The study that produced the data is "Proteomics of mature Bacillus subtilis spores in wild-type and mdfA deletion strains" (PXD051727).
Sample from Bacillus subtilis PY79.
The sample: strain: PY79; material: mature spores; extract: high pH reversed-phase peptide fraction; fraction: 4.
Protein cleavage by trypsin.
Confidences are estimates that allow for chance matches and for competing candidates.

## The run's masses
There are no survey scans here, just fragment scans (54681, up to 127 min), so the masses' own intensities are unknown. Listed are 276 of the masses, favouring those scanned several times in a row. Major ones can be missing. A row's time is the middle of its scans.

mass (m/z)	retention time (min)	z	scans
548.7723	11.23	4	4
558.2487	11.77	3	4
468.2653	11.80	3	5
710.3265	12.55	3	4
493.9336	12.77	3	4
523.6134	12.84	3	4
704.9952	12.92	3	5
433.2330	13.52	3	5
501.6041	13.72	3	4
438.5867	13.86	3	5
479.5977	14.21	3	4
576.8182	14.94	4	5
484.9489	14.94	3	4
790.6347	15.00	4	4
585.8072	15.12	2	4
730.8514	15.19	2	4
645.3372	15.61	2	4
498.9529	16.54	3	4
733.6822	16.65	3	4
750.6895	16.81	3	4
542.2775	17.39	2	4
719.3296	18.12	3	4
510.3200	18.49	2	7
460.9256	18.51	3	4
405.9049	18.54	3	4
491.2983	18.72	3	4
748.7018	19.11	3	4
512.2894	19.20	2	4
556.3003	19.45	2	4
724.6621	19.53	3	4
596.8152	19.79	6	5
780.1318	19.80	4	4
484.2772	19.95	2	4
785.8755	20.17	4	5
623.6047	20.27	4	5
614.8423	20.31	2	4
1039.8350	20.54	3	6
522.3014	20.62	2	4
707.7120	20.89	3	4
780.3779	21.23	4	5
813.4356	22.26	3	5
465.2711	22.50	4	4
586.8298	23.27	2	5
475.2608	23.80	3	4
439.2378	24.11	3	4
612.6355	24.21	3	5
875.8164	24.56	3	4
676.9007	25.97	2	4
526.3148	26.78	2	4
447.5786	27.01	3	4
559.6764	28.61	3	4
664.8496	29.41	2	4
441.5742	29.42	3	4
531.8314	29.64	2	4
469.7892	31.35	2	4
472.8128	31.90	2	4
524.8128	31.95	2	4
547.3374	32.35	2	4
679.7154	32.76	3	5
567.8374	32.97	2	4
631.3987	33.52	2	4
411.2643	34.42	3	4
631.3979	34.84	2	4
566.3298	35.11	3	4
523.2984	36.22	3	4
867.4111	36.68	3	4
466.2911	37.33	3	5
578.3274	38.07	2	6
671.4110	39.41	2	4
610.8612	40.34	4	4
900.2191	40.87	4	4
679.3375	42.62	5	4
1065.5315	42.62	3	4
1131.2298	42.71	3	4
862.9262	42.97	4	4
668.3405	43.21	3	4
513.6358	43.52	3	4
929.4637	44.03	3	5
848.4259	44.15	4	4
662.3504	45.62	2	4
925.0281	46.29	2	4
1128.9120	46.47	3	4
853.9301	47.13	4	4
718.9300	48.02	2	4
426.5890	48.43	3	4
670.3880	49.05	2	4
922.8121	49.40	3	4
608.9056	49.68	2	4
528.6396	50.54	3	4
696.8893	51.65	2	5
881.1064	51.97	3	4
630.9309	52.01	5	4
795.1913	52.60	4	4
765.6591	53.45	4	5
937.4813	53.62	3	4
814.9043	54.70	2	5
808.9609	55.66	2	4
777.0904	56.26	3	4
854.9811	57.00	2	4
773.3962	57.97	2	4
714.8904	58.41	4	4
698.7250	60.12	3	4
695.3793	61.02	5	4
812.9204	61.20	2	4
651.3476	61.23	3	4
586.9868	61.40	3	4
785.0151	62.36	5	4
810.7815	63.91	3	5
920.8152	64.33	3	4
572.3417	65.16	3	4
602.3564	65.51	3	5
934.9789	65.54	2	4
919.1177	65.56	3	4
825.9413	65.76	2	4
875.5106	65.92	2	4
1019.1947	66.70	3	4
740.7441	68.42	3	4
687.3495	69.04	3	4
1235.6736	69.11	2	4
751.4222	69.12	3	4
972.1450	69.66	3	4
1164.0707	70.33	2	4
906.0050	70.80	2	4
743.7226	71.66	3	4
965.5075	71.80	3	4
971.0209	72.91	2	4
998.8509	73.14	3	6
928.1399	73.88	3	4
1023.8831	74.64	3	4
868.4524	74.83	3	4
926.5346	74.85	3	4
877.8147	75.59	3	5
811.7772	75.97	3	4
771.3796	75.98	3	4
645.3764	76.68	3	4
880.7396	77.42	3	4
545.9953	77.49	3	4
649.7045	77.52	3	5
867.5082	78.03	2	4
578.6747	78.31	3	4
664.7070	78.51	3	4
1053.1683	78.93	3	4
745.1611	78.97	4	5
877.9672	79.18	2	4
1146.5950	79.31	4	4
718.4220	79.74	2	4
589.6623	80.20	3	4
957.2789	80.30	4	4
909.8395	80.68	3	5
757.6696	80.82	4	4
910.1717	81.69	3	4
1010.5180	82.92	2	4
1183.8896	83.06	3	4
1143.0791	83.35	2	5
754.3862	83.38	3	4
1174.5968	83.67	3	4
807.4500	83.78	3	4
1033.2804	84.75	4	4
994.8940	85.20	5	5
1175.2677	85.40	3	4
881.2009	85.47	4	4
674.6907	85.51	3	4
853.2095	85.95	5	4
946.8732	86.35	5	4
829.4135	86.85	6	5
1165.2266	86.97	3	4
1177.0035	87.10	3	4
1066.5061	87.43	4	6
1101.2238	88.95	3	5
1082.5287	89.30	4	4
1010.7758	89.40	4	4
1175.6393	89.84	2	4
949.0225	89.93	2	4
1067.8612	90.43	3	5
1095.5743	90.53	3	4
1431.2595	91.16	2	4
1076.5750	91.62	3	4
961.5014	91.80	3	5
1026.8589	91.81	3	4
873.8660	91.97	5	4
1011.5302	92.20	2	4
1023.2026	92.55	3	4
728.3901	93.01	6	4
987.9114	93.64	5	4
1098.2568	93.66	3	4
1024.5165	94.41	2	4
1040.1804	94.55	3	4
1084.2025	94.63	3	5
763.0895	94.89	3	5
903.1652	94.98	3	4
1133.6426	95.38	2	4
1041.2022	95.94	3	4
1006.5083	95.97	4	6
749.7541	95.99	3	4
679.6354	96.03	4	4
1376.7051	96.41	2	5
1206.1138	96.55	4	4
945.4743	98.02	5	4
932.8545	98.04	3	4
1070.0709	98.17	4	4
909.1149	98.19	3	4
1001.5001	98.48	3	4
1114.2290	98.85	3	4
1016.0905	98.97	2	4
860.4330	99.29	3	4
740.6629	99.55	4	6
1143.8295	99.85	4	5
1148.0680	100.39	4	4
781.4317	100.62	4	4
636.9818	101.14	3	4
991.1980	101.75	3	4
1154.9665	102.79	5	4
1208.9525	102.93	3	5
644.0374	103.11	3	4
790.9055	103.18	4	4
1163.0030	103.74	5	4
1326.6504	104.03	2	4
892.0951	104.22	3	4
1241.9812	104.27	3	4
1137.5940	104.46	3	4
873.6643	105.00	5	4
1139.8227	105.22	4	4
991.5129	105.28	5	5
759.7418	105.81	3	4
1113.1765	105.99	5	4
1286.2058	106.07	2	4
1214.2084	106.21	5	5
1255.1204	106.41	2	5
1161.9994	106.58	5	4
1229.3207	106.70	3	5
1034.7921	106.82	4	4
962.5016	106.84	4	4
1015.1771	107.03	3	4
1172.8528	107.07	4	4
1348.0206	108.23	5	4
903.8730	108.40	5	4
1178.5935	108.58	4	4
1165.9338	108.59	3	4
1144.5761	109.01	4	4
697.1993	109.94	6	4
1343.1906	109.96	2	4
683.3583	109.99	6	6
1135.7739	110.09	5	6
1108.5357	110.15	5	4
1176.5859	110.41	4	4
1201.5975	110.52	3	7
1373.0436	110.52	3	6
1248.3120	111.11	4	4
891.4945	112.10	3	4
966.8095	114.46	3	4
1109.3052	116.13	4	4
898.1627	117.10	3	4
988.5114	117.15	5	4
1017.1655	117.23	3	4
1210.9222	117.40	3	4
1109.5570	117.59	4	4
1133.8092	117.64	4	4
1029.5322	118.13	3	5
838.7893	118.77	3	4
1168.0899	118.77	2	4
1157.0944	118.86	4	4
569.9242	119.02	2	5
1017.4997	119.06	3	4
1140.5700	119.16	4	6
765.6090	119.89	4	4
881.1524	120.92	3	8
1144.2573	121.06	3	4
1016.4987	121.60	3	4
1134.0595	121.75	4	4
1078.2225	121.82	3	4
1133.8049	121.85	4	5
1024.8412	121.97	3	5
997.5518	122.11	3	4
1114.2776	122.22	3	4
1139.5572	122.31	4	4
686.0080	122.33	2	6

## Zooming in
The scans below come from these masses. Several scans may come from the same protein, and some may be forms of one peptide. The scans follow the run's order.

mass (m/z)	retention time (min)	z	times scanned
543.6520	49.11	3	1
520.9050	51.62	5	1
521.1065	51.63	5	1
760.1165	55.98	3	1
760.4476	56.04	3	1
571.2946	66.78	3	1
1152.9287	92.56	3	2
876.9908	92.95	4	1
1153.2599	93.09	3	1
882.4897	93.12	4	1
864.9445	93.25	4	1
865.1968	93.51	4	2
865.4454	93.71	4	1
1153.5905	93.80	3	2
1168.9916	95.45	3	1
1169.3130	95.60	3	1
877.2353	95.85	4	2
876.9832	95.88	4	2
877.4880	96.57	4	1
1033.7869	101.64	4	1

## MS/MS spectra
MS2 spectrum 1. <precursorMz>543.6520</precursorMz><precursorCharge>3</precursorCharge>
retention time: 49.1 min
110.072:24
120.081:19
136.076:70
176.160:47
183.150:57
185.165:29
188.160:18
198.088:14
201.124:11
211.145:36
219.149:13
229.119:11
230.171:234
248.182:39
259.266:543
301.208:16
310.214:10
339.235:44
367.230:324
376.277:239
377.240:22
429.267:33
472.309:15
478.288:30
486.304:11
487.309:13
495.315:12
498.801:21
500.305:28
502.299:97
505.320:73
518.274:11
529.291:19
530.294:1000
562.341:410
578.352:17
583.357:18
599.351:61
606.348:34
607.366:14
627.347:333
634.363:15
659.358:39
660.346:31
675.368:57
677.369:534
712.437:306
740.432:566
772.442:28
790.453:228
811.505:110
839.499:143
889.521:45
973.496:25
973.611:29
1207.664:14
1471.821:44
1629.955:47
Putative peptide: [+229.1629]-HYPLVIN[+0.9840]GEK[+229.1629]
ID confidence: 99%
Explained peaks: y1 376.277 | y2 505.320 | y3 562.341 | y4 677.369 | y5 790.453 | y6 889.521 | b1 367.230 | b2 530.294 | b3 627.347 | b4 740.432 | b5 839.499 | y2-H2O 487.309 | y4-H2O 659.358 | y4-NH3 660.346 | y5-H2O 772.442 | a1 339.235 | a2 502.299 | a3 599.351 | a4 712.437 | a5 811.505 | PL-CO internal 183.150 | IN[+0.9840]-CO internal 201.124 | PL internal 211.145 | IN[+0.9840] internal 229.119 | PLV internal 310.214 | H immonium 110.072 | Y immonium 136.076 | cleaved tag 230.171

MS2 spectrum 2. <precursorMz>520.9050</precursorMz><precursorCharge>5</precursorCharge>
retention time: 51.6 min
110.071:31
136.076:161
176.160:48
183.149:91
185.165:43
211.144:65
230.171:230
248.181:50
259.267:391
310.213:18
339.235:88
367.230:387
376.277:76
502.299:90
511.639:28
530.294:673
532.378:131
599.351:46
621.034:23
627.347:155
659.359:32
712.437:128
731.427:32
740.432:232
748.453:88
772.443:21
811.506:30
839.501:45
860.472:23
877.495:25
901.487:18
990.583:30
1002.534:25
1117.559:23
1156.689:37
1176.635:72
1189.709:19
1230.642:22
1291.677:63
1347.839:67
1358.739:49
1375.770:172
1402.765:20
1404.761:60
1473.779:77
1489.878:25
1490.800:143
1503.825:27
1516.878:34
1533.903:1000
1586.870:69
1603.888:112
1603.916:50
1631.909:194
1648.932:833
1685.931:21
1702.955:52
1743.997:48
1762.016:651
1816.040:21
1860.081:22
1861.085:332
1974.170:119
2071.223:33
Relative to scan 1, the neutral mass is about 971.55 Da heavier. Recurring here: that scan's b1, b2, b3, b4, b5 and y1. Moved by the same mass: scan 1's y3 to 1533.903 (y9 here), y4 to 1648.932 (y10 here), y5 to 1762.016 (y11 here), y6 to 1861.085 (y12 here).
Putative peptide: [+229.1629]-HYPLVIN[+0.9840]GEK[+229.1629]IETDRK[+229.1629]
ID confidence: 95%
Explained peaks: y1 376.277 | y2 532.378 | y4 748.453 | y5 877.495 | y6 990.583 | y7 1347.839 | y9 1533.903 | y10 1648.932 | y11 1762.016 | y12 1861.085 | y12+++ 621.034 | y13 1974.170 | y14 2071.223 | b1 367.230 | b2 530.294 | b3 627.347 | b4 740.432 | b5 839.501 | y4-NH3 731.427 | y5-NH3 860.472 | y9-NH3 1516.878 | y10-NH3 1631.909 | y11-H2O 1743.997 | a1 339.235 | a2 502.299 | a3 599.351 | a4 712.437 | a5 811.506 | PL-CO internal 183.149 | PL internal 211.144 | PLV internal 310.213 | N[+0.9840]GEK[+229.1629] internal 659.359 | H immonium 110.071 | Y immonium 136.076 | cleaved tag 230.171

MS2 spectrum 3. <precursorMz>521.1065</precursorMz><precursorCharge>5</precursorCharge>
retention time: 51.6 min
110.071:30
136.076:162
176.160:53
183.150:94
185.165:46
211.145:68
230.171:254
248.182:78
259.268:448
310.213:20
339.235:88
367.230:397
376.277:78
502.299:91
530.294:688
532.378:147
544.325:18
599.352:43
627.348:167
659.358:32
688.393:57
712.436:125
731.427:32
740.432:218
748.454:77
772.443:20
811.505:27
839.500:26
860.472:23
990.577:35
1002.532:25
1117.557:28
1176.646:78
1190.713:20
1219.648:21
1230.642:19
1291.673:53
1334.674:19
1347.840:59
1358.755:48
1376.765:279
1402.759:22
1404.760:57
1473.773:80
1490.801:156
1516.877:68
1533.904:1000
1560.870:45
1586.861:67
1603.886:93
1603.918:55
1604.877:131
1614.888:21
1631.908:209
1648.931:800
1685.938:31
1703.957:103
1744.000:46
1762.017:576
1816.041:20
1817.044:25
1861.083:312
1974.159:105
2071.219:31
Putative peptide: [+229.1629]-HYPLVIN[+0.9840]GEK[+229.1629]IETDRK[+229.1629] picked at isotope +1
ID confidence: 90%
Explained peaks: y1 376.277 | y2 532.378 | y4 748.454 | y6 990.577 | y7 1347.840 | y9 1533.904 | y10 1648.931 | y11 1762.017 | y12 1861.083 | y13 1974.159 | y14 2071.219 | b1 367.230 | b2 530.294 | b3 627.348 | b4 740.432 | b5 839.500 | y4-NH3 731.427 | y5-NH3 860.472 | y9-NH3 1516.877 | y10-NH3 1631.908 | y11-H2O 1744.000 | a1 339.235 | a2 502.299 | a3 599.352 | a4 712.436 | a5 811.505 | PL-CO internal 183.150 | PL internal 211.145 | PLV internal 310.213 | N[+0.9840]GEK[+229.1629] internal 659.358 | H immonium 110.071 | Y immonium 136.076 | cleaved tag 230.171

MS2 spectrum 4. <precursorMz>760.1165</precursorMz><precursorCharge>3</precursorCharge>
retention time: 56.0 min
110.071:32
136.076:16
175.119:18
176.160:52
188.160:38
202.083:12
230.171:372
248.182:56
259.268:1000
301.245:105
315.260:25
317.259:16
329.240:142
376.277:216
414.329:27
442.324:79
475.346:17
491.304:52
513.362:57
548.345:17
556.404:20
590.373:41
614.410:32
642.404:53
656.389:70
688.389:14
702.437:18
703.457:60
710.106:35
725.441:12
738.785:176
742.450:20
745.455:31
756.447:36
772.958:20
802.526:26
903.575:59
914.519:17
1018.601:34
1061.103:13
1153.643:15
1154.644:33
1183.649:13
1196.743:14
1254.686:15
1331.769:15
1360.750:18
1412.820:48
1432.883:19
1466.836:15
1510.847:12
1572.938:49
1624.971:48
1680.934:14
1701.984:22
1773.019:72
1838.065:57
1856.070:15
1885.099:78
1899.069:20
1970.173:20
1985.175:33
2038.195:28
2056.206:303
Putative peptide: [+229.1629]-VIAEM[+15.9949]GGK[+229.1629]DTVLVDK[+229.1629]
ID confidence: 99%
Explained peaks: y1 376.277 | y2 491.304 | y3 590.373 | y4 703.457 | y5 802.526 | y6 903.575 | y7 1018.601 | y9 1432.883 | y10++ 745.455 | b1 329.240 | b2 442.324 | b3 513.362 | b4 642.404 | b9++ 688.389 | y11-CH4SO 1572.938 | y12-CH4SO 1701.984 | y13-CH4SO 1773.019 | b5-CH4SO 725.441 | b8-CH4SO 1196.743 | b10-CH4SO 1412.820 | b12-CH4SO 1624.971 | a1 301.245 | a2 414.329 | a4 614.410 | precursor-CH4SO+++ 738.785 | cleaved tag 230.171

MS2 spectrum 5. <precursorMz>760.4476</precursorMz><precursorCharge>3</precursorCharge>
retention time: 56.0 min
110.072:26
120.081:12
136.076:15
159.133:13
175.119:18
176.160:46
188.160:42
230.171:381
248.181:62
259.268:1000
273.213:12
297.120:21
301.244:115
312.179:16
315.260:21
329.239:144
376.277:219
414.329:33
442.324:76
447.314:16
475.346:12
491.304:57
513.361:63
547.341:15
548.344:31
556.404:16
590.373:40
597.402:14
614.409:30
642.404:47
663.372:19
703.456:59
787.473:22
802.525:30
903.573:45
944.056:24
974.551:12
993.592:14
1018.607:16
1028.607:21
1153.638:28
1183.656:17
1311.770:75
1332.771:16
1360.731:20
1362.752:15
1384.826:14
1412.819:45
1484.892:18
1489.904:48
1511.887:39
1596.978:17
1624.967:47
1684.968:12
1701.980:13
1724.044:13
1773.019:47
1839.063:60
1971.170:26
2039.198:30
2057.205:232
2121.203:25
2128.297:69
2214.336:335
Putative peptide: [+229.1629]-VIAEM[+15.9949]GGK[+229.1629]DTVLVDK[+229.1629] picked at isotope +1
ID confidence: 99%
Explained peaks: y1 376.277 | y2 491.304 | y3 590.373 | y4 703.456 | y5 802.525 | y6 903.573 | y7 1018.607 | y10 1489.904 | b1 329.239 | b2 442.324 | b3 513.361 | b4 642.404 | y12-CH4SO 1701.980 | y13-CH4SO 1773.019 | b9-CH4SO 1311.770 | b10-CH4SO 1412.819 | b11-CH4SO 1511.887 | b12-CH4SO 1624.967 | b13-CH4SO 1724.044 | b14-CH4SO 1839.063 | a1 301.244 | a2 414.329 | a4 614.409 | cleaved tag 230.171

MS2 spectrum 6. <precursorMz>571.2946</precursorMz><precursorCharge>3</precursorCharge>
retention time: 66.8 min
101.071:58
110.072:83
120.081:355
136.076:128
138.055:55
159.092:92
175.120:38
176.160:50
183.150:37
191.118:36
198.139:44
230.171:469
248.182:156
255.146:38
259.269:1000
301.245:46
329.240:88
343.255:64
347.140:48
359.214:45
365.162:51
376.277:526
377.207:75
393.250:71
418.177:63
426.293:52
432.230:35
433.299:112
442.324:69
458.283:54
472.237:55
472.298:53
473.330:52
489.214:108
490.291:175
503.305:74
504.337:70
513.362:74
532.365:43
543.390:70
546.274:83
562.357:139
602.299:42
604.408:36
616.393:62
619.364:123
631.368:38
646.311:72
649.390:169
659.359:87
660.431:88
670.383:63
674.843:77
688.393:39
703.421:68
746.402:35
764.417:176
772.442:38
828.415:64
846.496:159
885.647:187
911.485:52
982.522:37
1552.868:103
Putative peptide: AM[+15.9949]QAALQAFDSWK[+229.1629]
ID confidence: 99%
Explained peaks: y1 376.277 | y2 562.357 | y3 649.390 | y4 764.417 | y5 911.485 | y6 982.522 | b3 347.140 | b4 418.177 | b5 489.214 | b6 602.299 | y4-H2O 746.402 | Q immonium 101.071 | F immonium 120.081 | W immonium 159.092 | cleaved tag 230.171

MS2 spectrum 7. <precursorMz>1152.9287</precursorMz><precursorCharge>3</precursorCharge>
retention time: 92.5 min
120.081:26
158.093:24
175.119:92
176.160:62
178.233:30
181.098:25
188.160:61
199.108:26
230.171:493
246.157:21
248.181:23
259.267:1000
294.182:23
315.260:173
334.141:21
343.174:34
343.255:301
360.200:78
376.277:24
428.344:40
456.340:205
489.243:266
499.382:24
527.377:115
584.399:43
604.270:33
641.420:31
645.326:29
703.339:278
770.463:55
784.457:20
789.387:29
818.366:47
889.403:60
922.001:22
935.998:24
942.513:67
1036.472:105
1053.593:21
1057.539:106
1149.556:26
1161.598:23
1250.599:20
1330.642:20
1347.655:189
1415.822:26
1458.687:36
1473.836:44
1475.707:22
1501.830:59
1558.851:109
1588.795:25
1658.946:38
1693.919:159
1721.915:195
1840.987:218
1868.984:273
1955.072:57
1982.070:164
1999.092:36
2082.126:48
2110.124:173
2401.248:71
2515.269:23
Putative peptide: [+229.1629]-LLAGGEGDDSK[+229.1629]GYFIQPTIFADVDENAR
ID confidence: 99%
Explained peaks: y1 175.119 | y2 246.157 | y3 360.200 | y4 489.243 | y5 604.270 | y6 703.339 | y7 818.366 | y8 889.403 | y9 1036.472 | y10 1149.556 | y11 1250.599 | y12 1347.655 | y13 1475.707 | y14 1588.795 | y20 2515.269 | b1 343.255 | b2 456.340 | b3 527.377 | b4 584.399 | b5 641.420 | b6 770.463 | b8 942.513 | b9 1057.539 | b11 1501.830 | b12 1558.851 | b13 1721.915 | b14 1868.984 | b15 1982.070 | b16 2110.124 | y1-NH3 158.093 | y3-NH3 343.174 | y12-NH3 1330.642 | y13-NH3 1458.687 | a1 315.260 | a2 428.344 | a3 499.382 | a11 1473.836 | a13 1693.919 | a14 1840.987 | a16 2082.126 | PT-H2O internal 181.098 | PT internal 199.108 | FAD internal 334.141 | PTIFAD internal 645.326 | F immonium 120.081 | cleaved tag 230.171

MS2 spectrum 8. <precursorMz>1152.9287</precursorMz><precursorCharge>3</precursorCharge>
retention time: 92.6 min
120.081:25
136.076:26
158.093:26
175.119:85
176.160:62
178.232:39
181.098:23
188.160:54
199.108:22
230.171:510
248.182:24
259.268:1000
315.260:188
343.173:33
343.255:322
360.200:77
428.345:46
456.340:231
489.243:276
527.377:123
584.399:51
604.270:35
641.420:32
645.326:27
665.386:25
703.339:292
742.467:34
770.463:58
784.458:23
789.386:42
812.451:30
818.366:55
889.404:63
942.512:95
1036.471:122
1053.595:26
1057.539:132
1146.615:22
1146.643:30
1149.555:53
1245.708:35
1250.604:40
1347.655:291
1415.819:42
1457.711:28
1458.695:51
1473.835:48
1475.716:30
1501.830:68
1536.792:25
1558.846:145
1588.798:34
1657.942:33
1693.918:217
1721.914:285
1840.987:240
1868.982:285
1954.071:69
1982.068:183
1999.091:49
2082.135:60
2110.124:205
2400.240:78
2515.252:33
Same precursor as scan 7 and at about the same time. Shared peaks include scan 7's y8, y9, y10, y11, y12, y13, y14 and y20.
Putative peptide: [+229.1629]-LLAGGEGDDSK[+229.1629]GYFIQPTIFADVDENAR
ID confidence: 99%
Explained peaks: y1 175.119 | y3 360.200 | y4 489.243 | y5 604.270 | y6 703.339 | y7 818.366 | y8 889.404 | y9 1036.471 | y10 1149.555 | y11 1250.604 | y12 1347.655 | y13 1475.716 | y14 1588.798 | y19 2400.240 | y20 2515.252 | b1 343.255 | b2 456.340 | b3 527.377 | b4 584.399 | b5 641.420 | b6 770.463 | b8 942.512 | b9 1057.539 | b11 1501.830 | b12 1558.846 | b13 1721.914 | b14 1868.982 | b15 1982.068 | b16 2110.124 | y1-NH3 158.093 | y3-NH3 343.173 | y13-H2O 1457.711 | y13-NH3 1458.695 | a1 315.260 | a2 428.345 | a6 742.467 | a11 1473.835 | a13 1693.918 | a14 1840.987 | a15 1954.071 | a16 2082.135 | PT-H2O internal 181.098 | PT internal 199.108 | PTIFAD internal 645.326 | SK[+229.1629]GY internal 665.386 | F immonium 120.081 | Y immonium 136.076 | cleaved tag 230.171

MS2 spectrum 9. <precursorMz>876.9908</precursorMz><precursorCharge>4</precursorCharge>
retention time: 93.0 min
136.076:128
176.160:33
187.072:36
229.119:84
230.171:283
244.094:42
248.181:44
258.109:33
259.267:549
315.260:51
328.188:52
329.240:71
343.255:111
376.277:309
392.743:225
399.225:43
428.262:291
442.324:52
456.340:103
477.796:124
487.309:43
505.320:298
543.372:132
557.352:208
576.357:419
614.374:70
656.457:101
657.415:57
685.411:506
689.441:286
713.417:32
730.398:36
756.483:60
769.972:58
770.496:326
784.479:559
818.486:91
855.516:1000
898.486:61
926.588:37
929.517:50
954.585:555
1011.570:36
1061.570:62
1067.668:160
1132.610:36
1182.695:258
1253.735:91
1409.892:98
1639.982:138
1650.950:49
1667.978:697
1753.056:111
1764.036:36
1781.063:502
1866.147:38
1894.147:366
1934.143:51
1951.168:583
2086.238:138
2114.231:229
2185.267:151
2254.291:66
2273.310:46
Putative peptide: [+229.1629]-IISINPANK[+229.1629]EEIIGYASTADQELAEK[+229.1629]
ID confidence: 99%
Explained peaks: y1 376.277 | y2 505.320 | y3 576.357 | y4 689.441 | y5 818.486 | y7 1061.570 | y8 1132.610 | b1 343.255 | b2 456.340 | b3 543.372 | b4 656.457 | b5 770.496 | b9 1409.892 | b10++ 769.972 | b11 1667.978 | b12 1781.063 | b13 1894.147 | b14 1951.168 | b15 2114.231 | b16 2185.267 | y2-H2O 487.309 | y6-NH3 929.517 | b11-NH3 1650.950 | b12-NH3 1764.036 | b14-NH3 1934.143 | b17-H2O 2254.291 | a1 315.260 | a11 1639.982 | a13 1866.147 | a15 2086.238 | AD internal 187.072 | DQ internal 244.094 | QE internal 258.109 | NK[+229.1629]EE internal 730.398 | PANK[+229.1629]EE internal 898.486 | Y immonium 136.076 | cleaved tag 230.171

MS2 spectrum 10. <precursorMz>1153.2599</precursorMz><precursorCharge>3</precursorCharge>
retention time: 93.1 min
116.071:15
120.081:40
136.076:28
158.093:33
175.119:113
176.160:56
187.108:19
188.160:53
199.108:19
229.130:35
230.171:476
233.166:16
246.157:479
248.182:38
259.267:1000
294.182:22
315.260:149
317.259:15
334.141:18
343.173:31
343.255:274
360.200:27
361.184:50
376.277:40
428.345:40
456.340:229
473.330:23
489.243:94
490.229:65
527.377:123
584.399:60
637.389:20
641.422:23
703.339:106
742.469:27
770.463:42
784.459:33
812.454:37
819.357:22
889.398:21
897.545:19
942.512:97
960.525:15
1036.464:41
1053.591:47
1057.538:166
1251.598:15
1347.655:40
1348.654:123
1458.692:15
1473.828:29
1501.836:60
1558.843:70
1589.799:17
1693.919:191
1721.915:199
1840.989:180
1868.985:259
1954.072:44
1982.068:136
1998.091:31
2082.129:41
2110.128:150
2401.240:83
Putative peptide: [+229.1629]-LLAGGEGDDSK[+229.1629]GYFIQPTIFADVDENAR picked at isotope +1
ID confidence: 50%
Alternative assignments: [+229.1629]-LLAGGEGDDSK[+229.1629]GYFIQPTIFADVDEN[+0.9840]AR (prob. 15%); other (prob. 35%)
Explained peaks for the first candidate: y1 175.119 | y2 246.157 | y3 360.200 | y4 489.243 | y6 703.339 | y8 889.398 | y9 1036.464 | y12 1347.655 | b1 343.255 | b2 456.340 | b3 527.377 | b4 584.399 | b5 641.422 | b6 770.463 | b8 942.512 | b9 1057.538 | b11 1501.836 | b12 1558.843 | b13 1721.915 | b14 1868.985 | b15 1982.068 | b16 2110.128 | y1-NH3 158.093 | y2-NH3 229.130 | y3-NH3 343.173 | y13-NH3 1458.692 | a1 315.260 | a2 428.345 | a6 742.469 | a11 1473.828 | a13 1693.919 | a14 1840.989 | a15 1954.072 | a16 2082.129 | PT internal 199.108 | FAD internal 334.141 | F immonium 120.081 | Y immonium 136.076 | cleaved tag 230.171 | y12 isotope 1348.654

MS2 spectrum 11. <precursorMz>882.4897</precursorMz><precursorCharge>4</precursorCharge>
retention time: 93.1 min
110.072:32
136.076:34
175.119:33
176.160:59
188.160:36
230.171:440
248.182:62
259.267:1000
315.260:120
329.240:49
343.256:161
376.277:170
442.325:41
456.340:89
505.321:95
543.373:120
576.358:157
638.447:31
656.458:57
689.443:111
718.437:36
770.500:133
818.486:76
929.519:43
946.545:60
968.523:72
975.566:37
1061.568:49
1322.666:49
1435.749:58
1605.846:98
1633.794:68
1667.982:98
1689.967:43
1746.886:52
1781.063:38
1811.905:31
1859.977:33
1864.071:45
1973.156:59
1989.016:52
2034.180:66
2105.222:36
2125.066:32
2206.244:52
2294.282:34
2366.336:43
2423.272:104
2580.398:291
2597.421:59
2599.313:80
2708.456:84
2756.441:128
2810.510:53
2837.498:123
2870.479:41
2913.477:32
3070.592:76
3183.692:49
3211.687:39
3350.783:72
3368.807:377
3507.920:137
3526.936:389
Putative peptide: no confident match

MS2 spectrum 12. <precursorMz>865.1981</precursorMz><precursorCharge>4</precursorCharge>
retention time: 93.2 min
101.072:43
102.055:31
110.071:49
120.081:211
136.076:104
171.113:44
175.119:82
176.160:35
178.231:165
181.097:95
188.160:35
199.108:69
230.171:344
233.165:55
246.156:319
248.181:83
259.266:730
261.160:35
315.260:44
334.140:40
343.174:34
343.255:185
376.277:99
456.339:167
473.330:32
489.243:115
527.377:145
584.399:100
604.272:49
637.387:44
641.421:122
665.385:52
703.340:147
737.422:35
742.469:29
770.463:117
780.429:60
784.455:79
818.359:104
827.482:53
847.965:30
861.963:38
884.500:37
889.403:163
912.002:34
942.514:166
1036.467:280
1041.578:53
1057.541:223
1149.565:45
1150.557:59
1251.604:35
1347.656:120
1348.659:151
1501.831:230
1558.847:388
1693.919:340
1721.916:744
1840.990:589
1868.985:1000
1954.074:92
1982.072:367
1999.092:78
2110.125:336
Putative peptide: [+229.1629]-LLAGGEGDDSK[+229.1629]GYFIQPTIFADVDENAR picked at isotope +1
ID confidence: 99%
Explained peaks: y1 175.119 | y2 246.156 | y4 489.243 | y5 604.272 | y6 703.340 | y7 818.359 | y8 889.403 | y9 1036.467 | y10 1149.565 | y12 1347.656 | b1 343.255 | b2 456.339 | b3 527.377 | b4 584.399 | b5 641.421 | b6 770.463 | b7 827.482 | b8 942.514 | b9 1057.541 | b11 1501.831 | b12 1558.847 | b13 1721.916 | b14 1868.985 | b15 1982.072 | b16 2110.125 | y3-NH3 343.174 | a1 315.260 | a6 742.469 | a13 1693.919 | a14 1840.990 | a15 1954.074 | PT-CO internal 171.113 | PT-H2O internal 181.097 | PT internal 199.108 | FI-CO internal 233.165 | FI internal 261.160 | FAD internal 334.140 | SK[+229.1629]GY internal 665.385 | Q immonium 101.072 | E immonium 102.055 | F immonium 120.081 | Y immonium 136.076 | cleaved tag 230.171 | y12 isotope 1348.659

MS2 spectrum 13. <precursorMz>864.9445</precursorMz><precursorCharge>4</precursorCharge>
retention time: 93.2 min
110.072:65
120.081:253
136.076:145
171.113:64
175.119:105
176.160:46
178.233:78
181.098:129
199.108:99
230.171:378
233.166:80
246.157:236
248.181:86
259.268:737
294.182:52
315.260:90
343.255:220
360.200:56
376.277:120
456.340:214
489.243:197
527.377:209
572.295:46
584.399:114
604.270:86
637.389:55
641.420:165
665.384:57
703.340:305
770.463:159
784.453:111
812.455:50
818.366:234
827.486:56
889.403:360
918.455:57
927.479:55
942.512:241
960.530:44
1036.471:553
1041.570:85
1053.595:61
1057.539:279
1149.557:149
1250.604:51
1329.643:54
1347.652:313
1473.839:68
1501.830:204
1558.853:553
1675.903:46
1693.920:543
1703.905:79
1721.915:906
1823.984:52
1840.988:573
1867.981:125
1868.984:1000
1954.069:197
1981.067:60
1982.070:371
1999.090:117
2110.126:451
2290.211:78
Same neutral mass as scan 7, in a different charge state. The peaks in common include that scan's y5, y6, y7, y8, y9, y10, y11 and y12.
Putative peptide: [+229.1629]-LLAGGEGDDSK[+229.1629]GYFIQPTIFADVDENAR
ID confidence: 99%
Explained peaks: y1 175.119 | y2 246.157 | y3 360.200 | y4 489.243 | y5 604.270 | y6 703.340 | y7 818.366 | y8 889.403 | y9 1036.471 | y10 1149.557 | y11 1250.604 | y12 1347.652 | b1 343.255 | b2 456.340 | b3 527.377 | b4 584.399 | b5 641.420 | b6 770.463 | b7 827.486 | b8 942.512 | b9 1057.539 | b11 1501.830 | b12 1558.853 | b13 1721.915 | b14 1868.984 | b15 1982.070 | b16 2110.126 | y12-H2O 1329.643 | b13-H2O 1703.905 | b18-H2O 2290.211 | a1 315.260 | a11 1473.839 | a13 1693.920 | a14 1840.988 | a15 1954.069 | PT-CO internal 171.113 | PT-H2O internal 181.098 | PT internal 199.108 | SK[+229.1629]GY internal 665.384 | F immonium 120.081 | Y immonium 136.076 | cleaved tag 230.171

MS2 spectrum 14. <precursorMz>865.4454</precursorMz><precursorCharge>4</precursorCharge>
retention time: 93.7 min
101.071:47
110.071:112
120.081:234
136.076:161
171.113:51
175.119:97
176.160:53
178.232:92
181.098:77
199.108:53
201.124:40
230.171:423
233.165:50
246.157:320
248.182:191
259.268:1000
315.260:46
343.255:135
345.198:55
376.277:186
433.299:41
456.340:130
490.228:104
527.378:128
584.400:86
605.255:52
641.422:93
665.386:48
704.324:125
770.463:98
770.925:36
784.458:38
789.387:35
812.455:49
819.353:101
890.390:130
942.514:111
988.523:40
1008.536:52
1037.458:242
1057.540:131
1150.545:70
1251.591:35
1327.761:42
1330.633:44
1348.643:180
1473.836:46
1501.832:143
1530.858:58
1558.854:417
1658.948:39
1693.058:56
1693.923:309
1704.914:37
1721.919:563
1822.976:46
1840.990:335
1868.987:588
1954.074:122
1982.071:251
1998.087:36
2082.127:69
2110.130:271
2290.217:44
Putative peptide: [+229.1629]-LLAGGEGDDSK[+229.1629]GYFIQPTIFADVDEN[+0.9840]AR picked at isotope +1
ID confidence: 90%
Explained peaks: y1 175.119 | y2 246.157 | y3++ 181.098 | y4 490.228 | y5 605.255 | y6 704.324 | y7 819.353 | y8 890.390 | y9 1037.458 | y10 1150.545 | y11 1251.591 | y12 1348.643 | b1 343.255 | b2 456.340 | b3 527.378 | b4 584.400 | b5 641.422 | b6 770.463 | b8 942.514 | b9 1057.540 | b11 1501.832 | b12 1558.854 | b13 1721.919 | b14 1868.987 | b15 1982.071 | b16 2110.130 | y12-H2O 1330.633 | b12-H2O++ 770.925 | b18-H2O 2290.217 | a1 315.260 | a11 1473.836 | a12 1530.858 | a13 1693.923 | a14 1840.990 | a15 1954.074 | a16 2082.127 | PT-CO internal 171.113 | PT internal 199.108 | SK[+229.1629]GY internal 665.386 | Q immonium 101.071 | F immonium 120.081 | Y immonium 136.076 | cleaved tag 230.171

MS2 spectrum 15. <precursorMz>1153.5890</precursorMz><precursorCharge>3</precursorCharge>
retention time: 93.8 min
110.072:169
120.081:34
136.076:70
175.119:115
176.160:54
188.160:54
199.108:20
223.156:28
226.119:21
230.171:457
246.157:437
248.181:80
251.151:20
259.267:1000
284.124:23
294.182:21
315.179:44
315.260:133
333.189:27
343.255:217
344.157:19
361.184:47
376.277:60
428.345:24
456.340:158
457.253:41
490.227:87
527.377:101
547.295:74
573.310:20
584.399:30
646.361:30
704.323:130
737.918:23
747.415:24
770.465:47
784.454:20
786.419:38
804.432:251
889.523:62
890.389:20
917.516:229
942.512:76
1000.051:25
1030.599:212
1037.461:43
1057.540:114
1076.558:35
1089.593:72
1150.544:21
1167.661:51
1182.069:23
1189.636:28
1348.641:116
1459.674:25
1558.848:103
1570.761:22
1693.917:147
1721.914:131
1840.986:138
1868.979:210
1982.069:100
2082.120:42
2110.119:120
Putative peptide: [+229.1629]-LLAGGEGDDSK[+229.1629]GYFIQPTIFADVDEN[+0.9840]AR picked at isotope +1
ID confidence: 90%
Explained peaks: y1 175.119 | y2 246.157 | y3 361.184 | y4 490.227 | y6 704.323 | y8 890.389 | y9 1037.461 | y10 1150.544 | y12 1348.641 | b1 343.255 | b2 456.340 | b3 527.377 | b4 584.399 | b6 770.465 | b8 942.512 | b9 1057.540 | b12 1558.848 | b13 1721.914 | b14 1868.979 | b15 1982.069 | b16 2110.119 | y3-NH3 344.157 | y13-NH3 1459.674 | a1 315.260 | a2 428.345 | a13 1693.917 | a14 1840.986 | a16 2082.120 | PT internal 199.108 | QP internal 226.119 | F immonium 120.081 | Y immonium 136.076 | cleaved tag 230.171

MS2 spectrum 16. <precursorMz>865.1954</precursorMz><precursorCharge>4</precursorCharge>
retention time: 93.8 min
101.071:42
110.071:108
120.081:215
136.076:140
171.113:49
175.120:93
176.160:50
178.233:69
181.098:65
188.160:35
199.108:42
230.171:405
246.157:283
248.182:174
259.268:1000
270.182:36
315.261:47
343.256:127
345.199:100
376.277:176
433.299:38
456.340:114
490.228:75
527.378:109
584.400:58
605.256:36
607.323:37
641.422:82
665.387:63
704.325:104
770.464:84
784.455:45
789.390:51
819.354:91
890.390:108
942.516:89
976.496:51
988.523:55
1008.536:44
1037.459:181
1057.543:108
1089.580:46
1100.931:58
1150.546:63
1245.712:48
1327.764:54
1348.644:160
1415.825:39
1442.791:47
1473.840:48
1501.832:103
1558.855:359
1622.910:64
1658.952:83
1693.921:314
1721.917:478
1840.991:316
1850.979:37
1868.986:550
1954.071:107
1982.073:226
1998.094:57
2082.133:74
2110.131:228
Relative to scan 7, this peptide measures about 0.99 Da heavier. The peaks in common include scan 7's b11, b12, b13, b14, b15, b16, y1 and y2. Shifted by that mass: that scan's y4 to 490.228, y5 to 605.256, y6 to 704.325, y7 to 819.354, y8 to 890.390.
Putative peptide: [+229.1629]-LLAGGEGDDSK[+229.1629]GYFIQPTIFADVDEN[+0.9840]AR
ID confidence: 98%
Explained peaks: y1 175.120 | y2 246.157 | y3++ 181.098 | y4 490.228 | y5 605.256 | y6 704.325 | y7 819.354 | y8 890.390 | y9 1037.459 | y10 1150.546 | y12 1348.644 | b1 343.256 | b2 456.340 | b3 527.378 | b4 584.400 | b5 641.422 | b6 770.464 | b8 942.516 | b9 1057.543 | b11 1501.832 | b12 1558.855 | b13 1721.917 | b14 1868.986 | b15 1982.073 | b16 2110.131 | b14-H2O 1850.979 | a1 315.261 | a11 1473.840 | a13 1693.921 | a14 1840.991 | a15 1954.071 | a16 2082.133 | PT-CO internal 171.113 | PT internal 199.108 | SK[+229.1629]GY internal 665.387 | Q immonium 101.071 | F immonium 120.081 | Y immonium 136.076 | cleaved tag 230.171

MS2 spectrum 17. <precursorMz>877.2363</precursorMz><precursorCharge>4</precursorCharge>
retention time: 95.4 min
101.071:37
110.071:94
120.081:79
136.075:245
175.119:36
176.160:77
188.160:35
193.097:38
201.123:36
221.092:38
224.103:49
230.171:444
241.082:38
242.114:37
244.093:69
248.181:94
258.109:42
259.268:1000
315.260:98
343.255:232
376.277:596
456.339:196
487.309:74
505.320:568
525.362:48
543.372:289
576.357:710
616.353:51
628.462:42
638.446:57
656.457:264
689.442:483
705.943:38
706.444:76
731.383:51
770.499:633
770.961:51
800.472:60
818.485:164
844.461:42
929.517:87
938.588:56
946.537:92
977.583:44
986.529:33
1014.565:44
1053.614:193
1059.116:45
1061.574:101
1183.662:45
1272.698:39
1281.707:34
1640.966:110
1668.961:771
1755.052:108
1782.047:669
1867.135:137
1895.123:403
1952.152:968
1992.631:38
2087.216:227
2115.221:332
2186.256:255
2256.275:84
Compared with scan 9, this peptide measures about 0.98 Da heavier. Shared peaks include scan 9's b4, b5, y1, y2, y3, y4, y5 and y7. Moved by the same mass: scan 9's b11 to 1668.961, b12 to 1782.047, b13 to 1895.123, b14 to 1952.152, b15 to 2115.221.
Putative peptide: [+229.1629]-IISINPAN[+0.9840]K[+229.1629]EEIIGYASTADQELAEK[+229.1629]
ID confidence: 99%
Explained peaks: y1 376.277 | y2 505.320 | y3 576.357 | y4 689.442 | y5 818.485 | y6 946.537 | y7 1061.574 | b1 343.255 | b2 456.339 | b3 543.372 | b4 656.457 | b5 770.499 | b7 938.588 | b8 1053.614 | b9++ 705.943 | b11 1668.961 | b12 1782.047 | b13 1895.123 | b14 1952.152 | b15 2115.221 | b16 2186.256 | y2-H2O 487.309 | y5-H2O 800.472 | y6-NH3 929.517 | b3-H2O 525.362 | b4-H2O 638.446 | b17-NH3 2256.275 | a1 315.260 | a4 628.462 | a11 1640.966 | a13 1867.135 | a15 2087.216 | GY-CO internal 193.097 | IS internal 201.123 | GY internal 221.092 | DQ internal 244.093 | QE internal 258.109 | K[+229.1629]EE internal 616.353 | N[+0.9840]K[+229.1629]EE internal 731.383 | Q immonium 101.071 | Y immonium 136.075 | cleaved tag 230.171

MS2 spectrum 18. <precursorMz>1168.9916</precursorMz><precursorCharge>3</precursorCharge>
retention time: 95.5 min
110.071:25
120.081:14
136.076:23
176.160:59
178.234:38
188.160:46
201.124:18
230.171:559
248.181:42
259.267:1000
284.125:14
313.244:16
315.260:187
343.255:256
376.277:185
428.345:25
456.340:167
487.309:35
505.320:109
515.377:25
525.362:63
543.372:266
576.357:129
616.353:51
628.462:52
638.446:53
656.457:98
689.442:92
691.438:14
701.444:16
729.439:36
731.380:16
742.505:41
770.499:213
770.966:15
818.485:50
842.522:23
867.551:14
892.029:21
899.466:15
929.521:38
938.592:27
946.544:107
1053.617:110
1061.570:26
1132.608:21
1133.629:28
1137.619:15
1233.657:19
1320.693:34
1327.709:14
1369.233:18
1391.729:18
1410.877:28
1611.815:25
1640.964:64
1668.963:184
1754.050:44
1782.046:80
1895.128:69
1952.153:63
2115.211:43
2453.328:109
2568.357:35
Same neutral mass as scan 9, at another charge, but 2 min later. Shared peaks include that scan's b5, y1, y2, y3, y4, y5, y7 and y8.
Putative peptide: [+229.1629]-IISINPANK[+229.1629]EEIIGYASTADQELAEK[+229.1629]
ID confidence: 90%
Explained peaks: y1 376.277 | y2 505.320 | y3 576.357 | y4 689.442 | y5 818.485 | y6 946.544 | y7 1061.570 | y8 1132.608 | y9 1233.657 | y10 1320.693 | y11 1391.729 | y13 1611.815 | y18 2453.328 | b1 343.255 | b2 456.340 | b3 543.372 | b4 656.457 | b5 770.499 | b6 867.551 | b7 938.592 | y2-H2O 487.309 | y6-NH3 929.521 | b3-H2O 525.362 | b4-H2O 638.446 | a1 315.260 | a2 428.345 | a3 515.377 | a4 628.462 | a5 742.505 | IS internal 201.124 | K[+229.1629]EE internal 616.353 | K[+229.1629]EEI internal 729.439 | Y immonium 136.076 | cleaved tag 230.171

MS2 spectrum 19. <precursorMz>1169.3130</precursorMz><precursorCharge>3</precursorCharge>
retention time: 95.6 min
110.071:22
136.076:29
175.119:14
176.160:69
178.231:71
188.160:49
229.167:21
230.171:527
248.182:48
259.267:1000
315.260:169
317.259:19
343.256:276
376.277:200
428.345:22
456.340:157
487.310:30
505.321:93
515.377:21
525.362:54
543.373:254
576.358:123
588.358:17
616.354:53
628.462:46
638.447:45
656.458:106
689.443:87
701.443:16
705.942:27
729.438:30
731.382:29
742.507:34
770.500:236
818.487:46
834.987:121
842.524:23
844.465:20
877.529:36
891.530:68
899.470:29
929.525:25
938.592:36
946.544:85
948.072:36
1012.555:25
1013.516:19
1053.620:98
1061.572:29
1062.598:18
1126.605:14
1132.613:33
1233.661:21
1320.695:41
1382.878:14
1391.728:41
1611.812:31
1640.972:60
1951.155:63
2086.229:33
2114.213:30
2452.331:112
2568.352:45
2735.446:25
Same neutral mass as scan 17, in a different charge state and at about the same time. Recurring here: scan 17's b9++, y1, y2, y3, y4, y5, y6 and y7.
Putative peptide: [+229.1629]-IISINPAN[+0.9840]K[+229.1629]EEIIGYASTADQELAEK[+229.1629]
ID confidence: 99%
Explained peaks: y1 376.277 | y2 505.321 | y3 576.358 | y4 689.443 | y5 818.487 | y6 946.544 | y7 1061.572 | y8 1132.613 | y9 1233.661 | y10 1320.695 | y11 1391.728 | y13 1611.812 | y19 2568.352 | b1 343.256 | b2 456.340 | b3 543.373 | b4 656.458 | b5 770.500 | b7 938.592 | b8 1053.620 | b9++ 705.942 | b11++ 834.987 | b12++ 891.530 | b13++ 948.072 | y2-H2O 487.310 | y6-NH3 929.525 | b3-H2O 525.362 | b4-H2O 638.447 | a1 315.260 | a2 428.345 | a3 515.377 | a4 628.462 | a5 742.507 | K[+229.1629]EE internal 616.354 | K[+229.1629]EEI internal 729.438 | N[+0.9840]K[+229.1629]EE internal 731.382 | PAN[+0.9840]K[+229.1629]EE internal 899.470 | Y immonium 136.076 | cleaved tag 230.171

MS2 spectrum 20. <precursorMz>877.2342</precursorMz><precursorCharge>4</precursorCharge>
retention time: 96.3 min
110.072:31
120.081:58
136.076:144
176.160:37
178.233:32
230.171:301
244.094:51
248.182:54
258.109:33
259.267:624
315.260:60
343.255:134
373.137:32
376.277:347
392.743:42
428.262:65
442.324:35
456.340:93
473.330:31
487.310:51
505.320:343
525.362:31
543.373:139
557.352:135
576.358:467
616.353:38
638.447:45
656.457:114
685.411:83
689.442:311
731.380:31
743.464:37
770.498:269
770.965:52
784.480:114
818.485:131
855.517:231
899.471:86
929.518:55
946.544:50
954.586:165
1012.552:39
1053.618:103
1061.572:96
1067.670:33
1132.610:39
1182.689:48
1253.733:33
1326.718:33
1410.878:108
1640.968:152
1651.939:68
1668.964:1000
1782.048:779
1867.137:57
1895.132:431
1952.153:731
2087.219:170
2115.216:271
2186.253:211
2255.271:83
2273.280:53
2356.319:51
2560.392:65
The same precursor as scan 17. The peaks in common include scan 17's b16, y1, y2, y3, y4, y5, y6 and y7.
Putative peptide: [+229.1629]-IISINPAN[+0.9840]K[+229.1629]EEIIGYASTADQELAEK[+229.1629]
ID confidence: 95%
Explained peaks: y1 376.277 | y2 505.320 | y3 576.358 | y4 689.442 | y5 818.485 | y6 946.544 | y7 1061.572 | y8 1132.610 | b1 343.255 | b2 456.340 | b3 543.373 | b4 656.457 | b5 770.498 | b8 1053.618 | b9 1410.878 | b11 1668.964 | b12 1782.048 | b13 1895.132 | b14 1952.153 | b15 2115.216 | b16 2186.253 | b17 2273.280 | b20 2560.392 | y2-H2O 487.310 | y6-NH3 929.518 | b3-H2O 525.362 | b4-H2O 638.447 | b11-NH3 1651.939 | b17-H2O 2255.271 | b18-H2O 2356.319 | a1 315.260 | a11 1640.968 | a13 1867.137 | a15 2087.219 | DQ internal 244.094 | QE internal 258.109 | DQE internal 373.137 | K[+229.1629]EE internal 616.353 | N[+0.9840]K[+229.1629]EE internal 731.380 | PAN[+0.9840]K[+229.1629]EE internal 899.471 | Y immonium 136.076 | cleaved tag 230.171

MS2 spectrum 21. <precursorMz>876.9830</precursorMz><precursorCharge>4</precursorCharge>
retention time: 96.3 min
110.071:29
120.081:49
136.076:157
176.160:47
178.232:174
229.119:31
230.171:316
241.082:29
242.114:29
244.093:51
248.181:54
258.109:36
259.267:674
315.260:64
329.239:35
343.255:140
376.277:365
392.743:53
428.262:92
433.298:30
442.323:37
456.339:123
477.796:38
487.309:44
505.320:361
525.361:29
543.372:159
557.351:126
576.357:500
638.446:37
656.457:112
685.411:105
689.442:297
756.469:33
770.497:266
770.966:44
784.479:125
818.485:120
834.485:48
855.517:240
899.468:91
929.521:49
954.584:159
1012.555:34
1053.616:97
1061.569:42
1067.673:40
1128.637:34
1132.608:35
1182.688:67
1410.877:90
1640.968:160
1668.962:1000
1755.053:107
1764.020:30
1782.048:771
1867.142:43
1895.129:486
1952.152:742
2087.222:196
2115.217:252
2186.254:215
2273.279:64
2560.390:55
Same precursor as scan 9, but 3 min later. The peaks in common include scan 9's b5, y1, y2, y3, y4, y5, y7 and y8.
Putative peptide: [+229.1629]-IISINPANK[+229.1629]EEIIGYASTADQELAEK[+229.1629]
ID confidence: 90%
Explained peaks: y1 376.277 | y2 505.320 | y3 576.357 | y4 689.442 | y5 818.485 | y7 1061.569 | y8 1132.608 | b1 343.255 | b2 456.339 | b3 543.372 | b4 656.457 | b5 770.497 | b11++ 834.485 | y2-H2O 487.309 | y6-NH3 929.521 | b3-H2O 525.361 | b4-H2O 638.446 | a1 315.260 | Y immonium 136.076 | cleaved tag 230.171

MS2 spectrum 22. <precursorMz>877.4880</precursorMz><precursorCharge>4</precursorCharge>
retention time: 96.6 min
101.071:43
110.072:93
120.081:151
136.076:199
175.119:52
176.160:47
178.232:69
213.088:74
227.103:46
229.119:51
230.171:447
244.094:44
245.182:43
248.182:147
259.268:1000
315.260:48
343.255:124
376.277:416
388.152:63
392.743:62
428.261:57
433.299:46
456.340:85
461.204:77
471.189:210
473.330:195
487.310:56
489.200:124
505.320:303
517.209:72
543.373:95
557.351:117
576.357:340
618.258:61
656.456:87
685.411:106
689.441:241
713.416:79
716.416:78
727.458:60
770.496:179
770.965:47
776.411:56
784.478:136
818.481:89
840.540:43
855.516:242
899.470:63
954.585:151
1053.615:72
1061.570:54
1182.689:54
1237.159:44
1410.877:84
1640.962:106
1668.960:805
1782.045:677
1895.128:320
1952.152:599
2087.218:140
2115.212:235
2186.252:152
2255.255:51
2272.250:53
Putative peptide: [+229.1629]-IISINPAN[+0.9840]K[+229.1629]EEIIGYASTADQELAEK[+229.1629] picked at isotope +1
ID confidence: 90%
Explained peaks: y1 376.277 | y2 505.320 | y3 576.357 | y4 689.441 | y5 818.481 | y7 1061.570 | b1 343.255 | b2 456.340 | b3 543.373 | b4 656.456 | b5 770.496 | b8 1053.615 | b9 1410.877 | b11 1668.960 | b12 1782.045 | b13 1895.128 | b14 1952.152 | b15 2115.212 | b16 2186.252 | y2-H2O 487.310 | a1 315.260 | a11 1640.962 | a15 2087.218 | DQ internal 244.094 | PAN[+0.9840]K[+229.1629]EE internal 899.470 | Q immonium 101.071 | Y immonium 136.076 | cleaved tag 230.171

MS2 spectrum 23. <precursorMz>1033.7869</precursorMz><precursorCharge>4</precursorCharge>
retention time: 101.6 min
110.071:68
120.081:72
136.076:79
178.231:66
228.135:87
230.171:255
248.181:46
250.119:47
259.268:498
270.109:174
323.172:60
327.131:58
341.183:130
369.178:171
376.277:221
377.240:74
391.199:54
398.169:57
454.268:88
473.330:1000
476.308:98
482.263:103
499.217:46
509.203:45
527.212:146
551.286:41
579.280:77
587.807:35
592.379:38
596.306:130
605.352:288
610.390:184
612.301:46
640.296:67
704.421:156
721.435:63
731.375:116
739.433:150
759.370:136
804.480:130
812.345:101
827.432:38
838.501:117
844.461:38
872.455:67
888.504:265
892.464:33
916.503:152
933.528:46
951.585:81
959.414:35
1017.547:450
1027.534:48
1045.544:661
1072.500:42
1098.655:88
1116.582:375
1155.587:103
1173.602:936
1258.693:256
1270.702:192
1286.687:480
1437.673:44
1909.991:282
Putative peptide: [+229.1629]-FVEVM[+15.9949]EEAGLPNGVLNYIPGDGAEIGDFLVEHPK[+229.1629] picked at isotope +2
ID confidence: 55%
Alternative assignments: [+229.1629]-FVEVM[+15.9949]EEAGLPN[+0.9840]GVLNYIPGDGAEIGDFLVEHPK[+229.1629] picked at isotope +1 (prob. 30%); [+229.1629]-FVEVM[+15.9949]EEAGLPNGVLN[+0.9840]YIPGDGAEIGDFLVEHPK[+229.1629] picked at isotope +1 (prob. 5%)
Explained peaks for the first candidate: y1 376.277 | y2 473.330 | y3 610.390 | y4 739.433 | y5 838.501 | y6 951.585 | y7 1098.655 | y9 1270.702 | y16 1909.991 | b1 377.240 | b2 476.308 | b3 605.352 | b4 704.421 | y3-H2O 592.379 | b6-CH4SO 916.503 | b7-CH4SO 1045.544 | b8-CH4SO 1116.582 | b9-CH4SO 1173.602 | b10-CH4SO 1286.687 | PGD internal 270.109 | PGDG internal 327.131 | LNY internal 391.199 | PGDGA internal 398.169 | PGDGAE internal 527.212 | H immonium 110.071 | F immonium 120.081 | Y immonium 136.076 | cleaved tag 230.171

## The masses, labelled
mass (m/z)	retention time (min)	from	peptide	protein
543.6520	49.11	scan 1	[+229.1629]-HYPLVIN[+0.9840]GEK[+229.1629]	rocA
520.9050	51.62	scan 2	[+229.1629]-HYPLVIN[+0.9840]GEK[+229.1629]IETDRK[+229.1629]	rocA
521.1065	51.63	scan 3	[+229.1629]-HYPLVIN[+0.9840]GEK[+229.1629]IETDRK[+229.1629] picked at isotope +1	rocA
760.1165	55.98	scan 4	[+229.1629]-VIAEM[+15.9949]GGK[+229.1629]DTVLVDK[+229.1629]	rocA
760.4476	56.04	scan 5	[+229.1629]-VIAEM[+15.9949]GGK[+229.1629]DTVLVDK[+229.1629] picked at isotope +1	rocA
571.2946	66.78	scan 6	AM[+15.9949]QAALQAFDSWK[+229.1629]	rocA
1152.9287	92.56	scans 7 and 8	[+229.1629]-LLAGGEGDDSK[+229.1629]GYFIQPTIFADVDENAR	rocA
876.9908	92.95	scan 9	[+229.1629]-IISINPANK[+229.1629]EEIIGYASTADQELAEK[+229.1629]	rocA
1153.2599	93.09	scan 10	[+229.1629]-LLAGGEGDDSK[+229.1629]GYFIQPTIFADVDENAR picked at isotope +1 (uncertain)	rocA, if the peptide is right
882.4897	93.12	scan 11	unlabelled	-
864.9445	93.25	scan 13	[+229.1629]-LLAGGEGDDSK[+229.1629]GYFIQPTIFADVDENAR	rocA
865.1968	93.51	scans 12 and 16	[+229.1629]-LLAGGEGDDSK[+229.1629]GYFIQPTIFADVDENAR picked at isotope +1	rocA
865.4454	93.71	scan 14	[+229.1629]-LLAGGEGDDSK[+229.1629]GYFIQPTIFADVDEN[+0.9840]AR picked at isotope +1	rocA
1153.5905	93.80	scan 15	[+229.1629]-LLAGGEGDDSK[+229.1629]GYFIQPTIFADVDEN[+0.9840]AR picked at isotope +1	rocA
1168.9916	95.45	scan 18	[+229.1629]-IISINPANK[+229.1629]EEIIGYASTADQELAEK[+229.1629]	rocA
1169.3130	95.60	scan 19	[+229.1629]-IISINPAN[+0.9840]K[+229.1629]EEIIGYASTADQELAEK[+229.1629]	rocA
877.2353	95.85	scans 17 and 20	[+229.1629]-IISINPAN[+0.9840]K[+229.1629]EEIIGYASTADQELAEK[+229.1629]	rocA
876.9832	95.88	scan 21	[+229.1629]-IISINPANK[+229.1629]EEIIGYASTADQELAEK[+229.1629]	rocA
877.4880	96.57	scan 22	[+229.1629]-IISINPAN[+0.9840]K[+229.1629]EEIIGYASTADQELAEK[+229.1629] picked at isotope +1	rocA
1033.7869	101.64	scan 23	[+229.1629]-FVEVM[+15.9949]EEAGLPNGVLNYIPGDGAEIGDFLVEHPK[+229.1629] picked at isotope +2 (uncertain)	rocA

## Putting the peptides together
- Scans 1, 2, 3, 4, 5, 6, 7, 8, 9, 12, 13, 14, 15, 16, 17, 18, 19, 20, 21, 22 and 23: 7 peptides of 1-pyrroline-5-carboxylate dehydrogenase (rocA, P39634). These scans cover residues 36-90, 217-250, 283-297 and 384-411 of its 515 residues. Scan 10 may belong here too.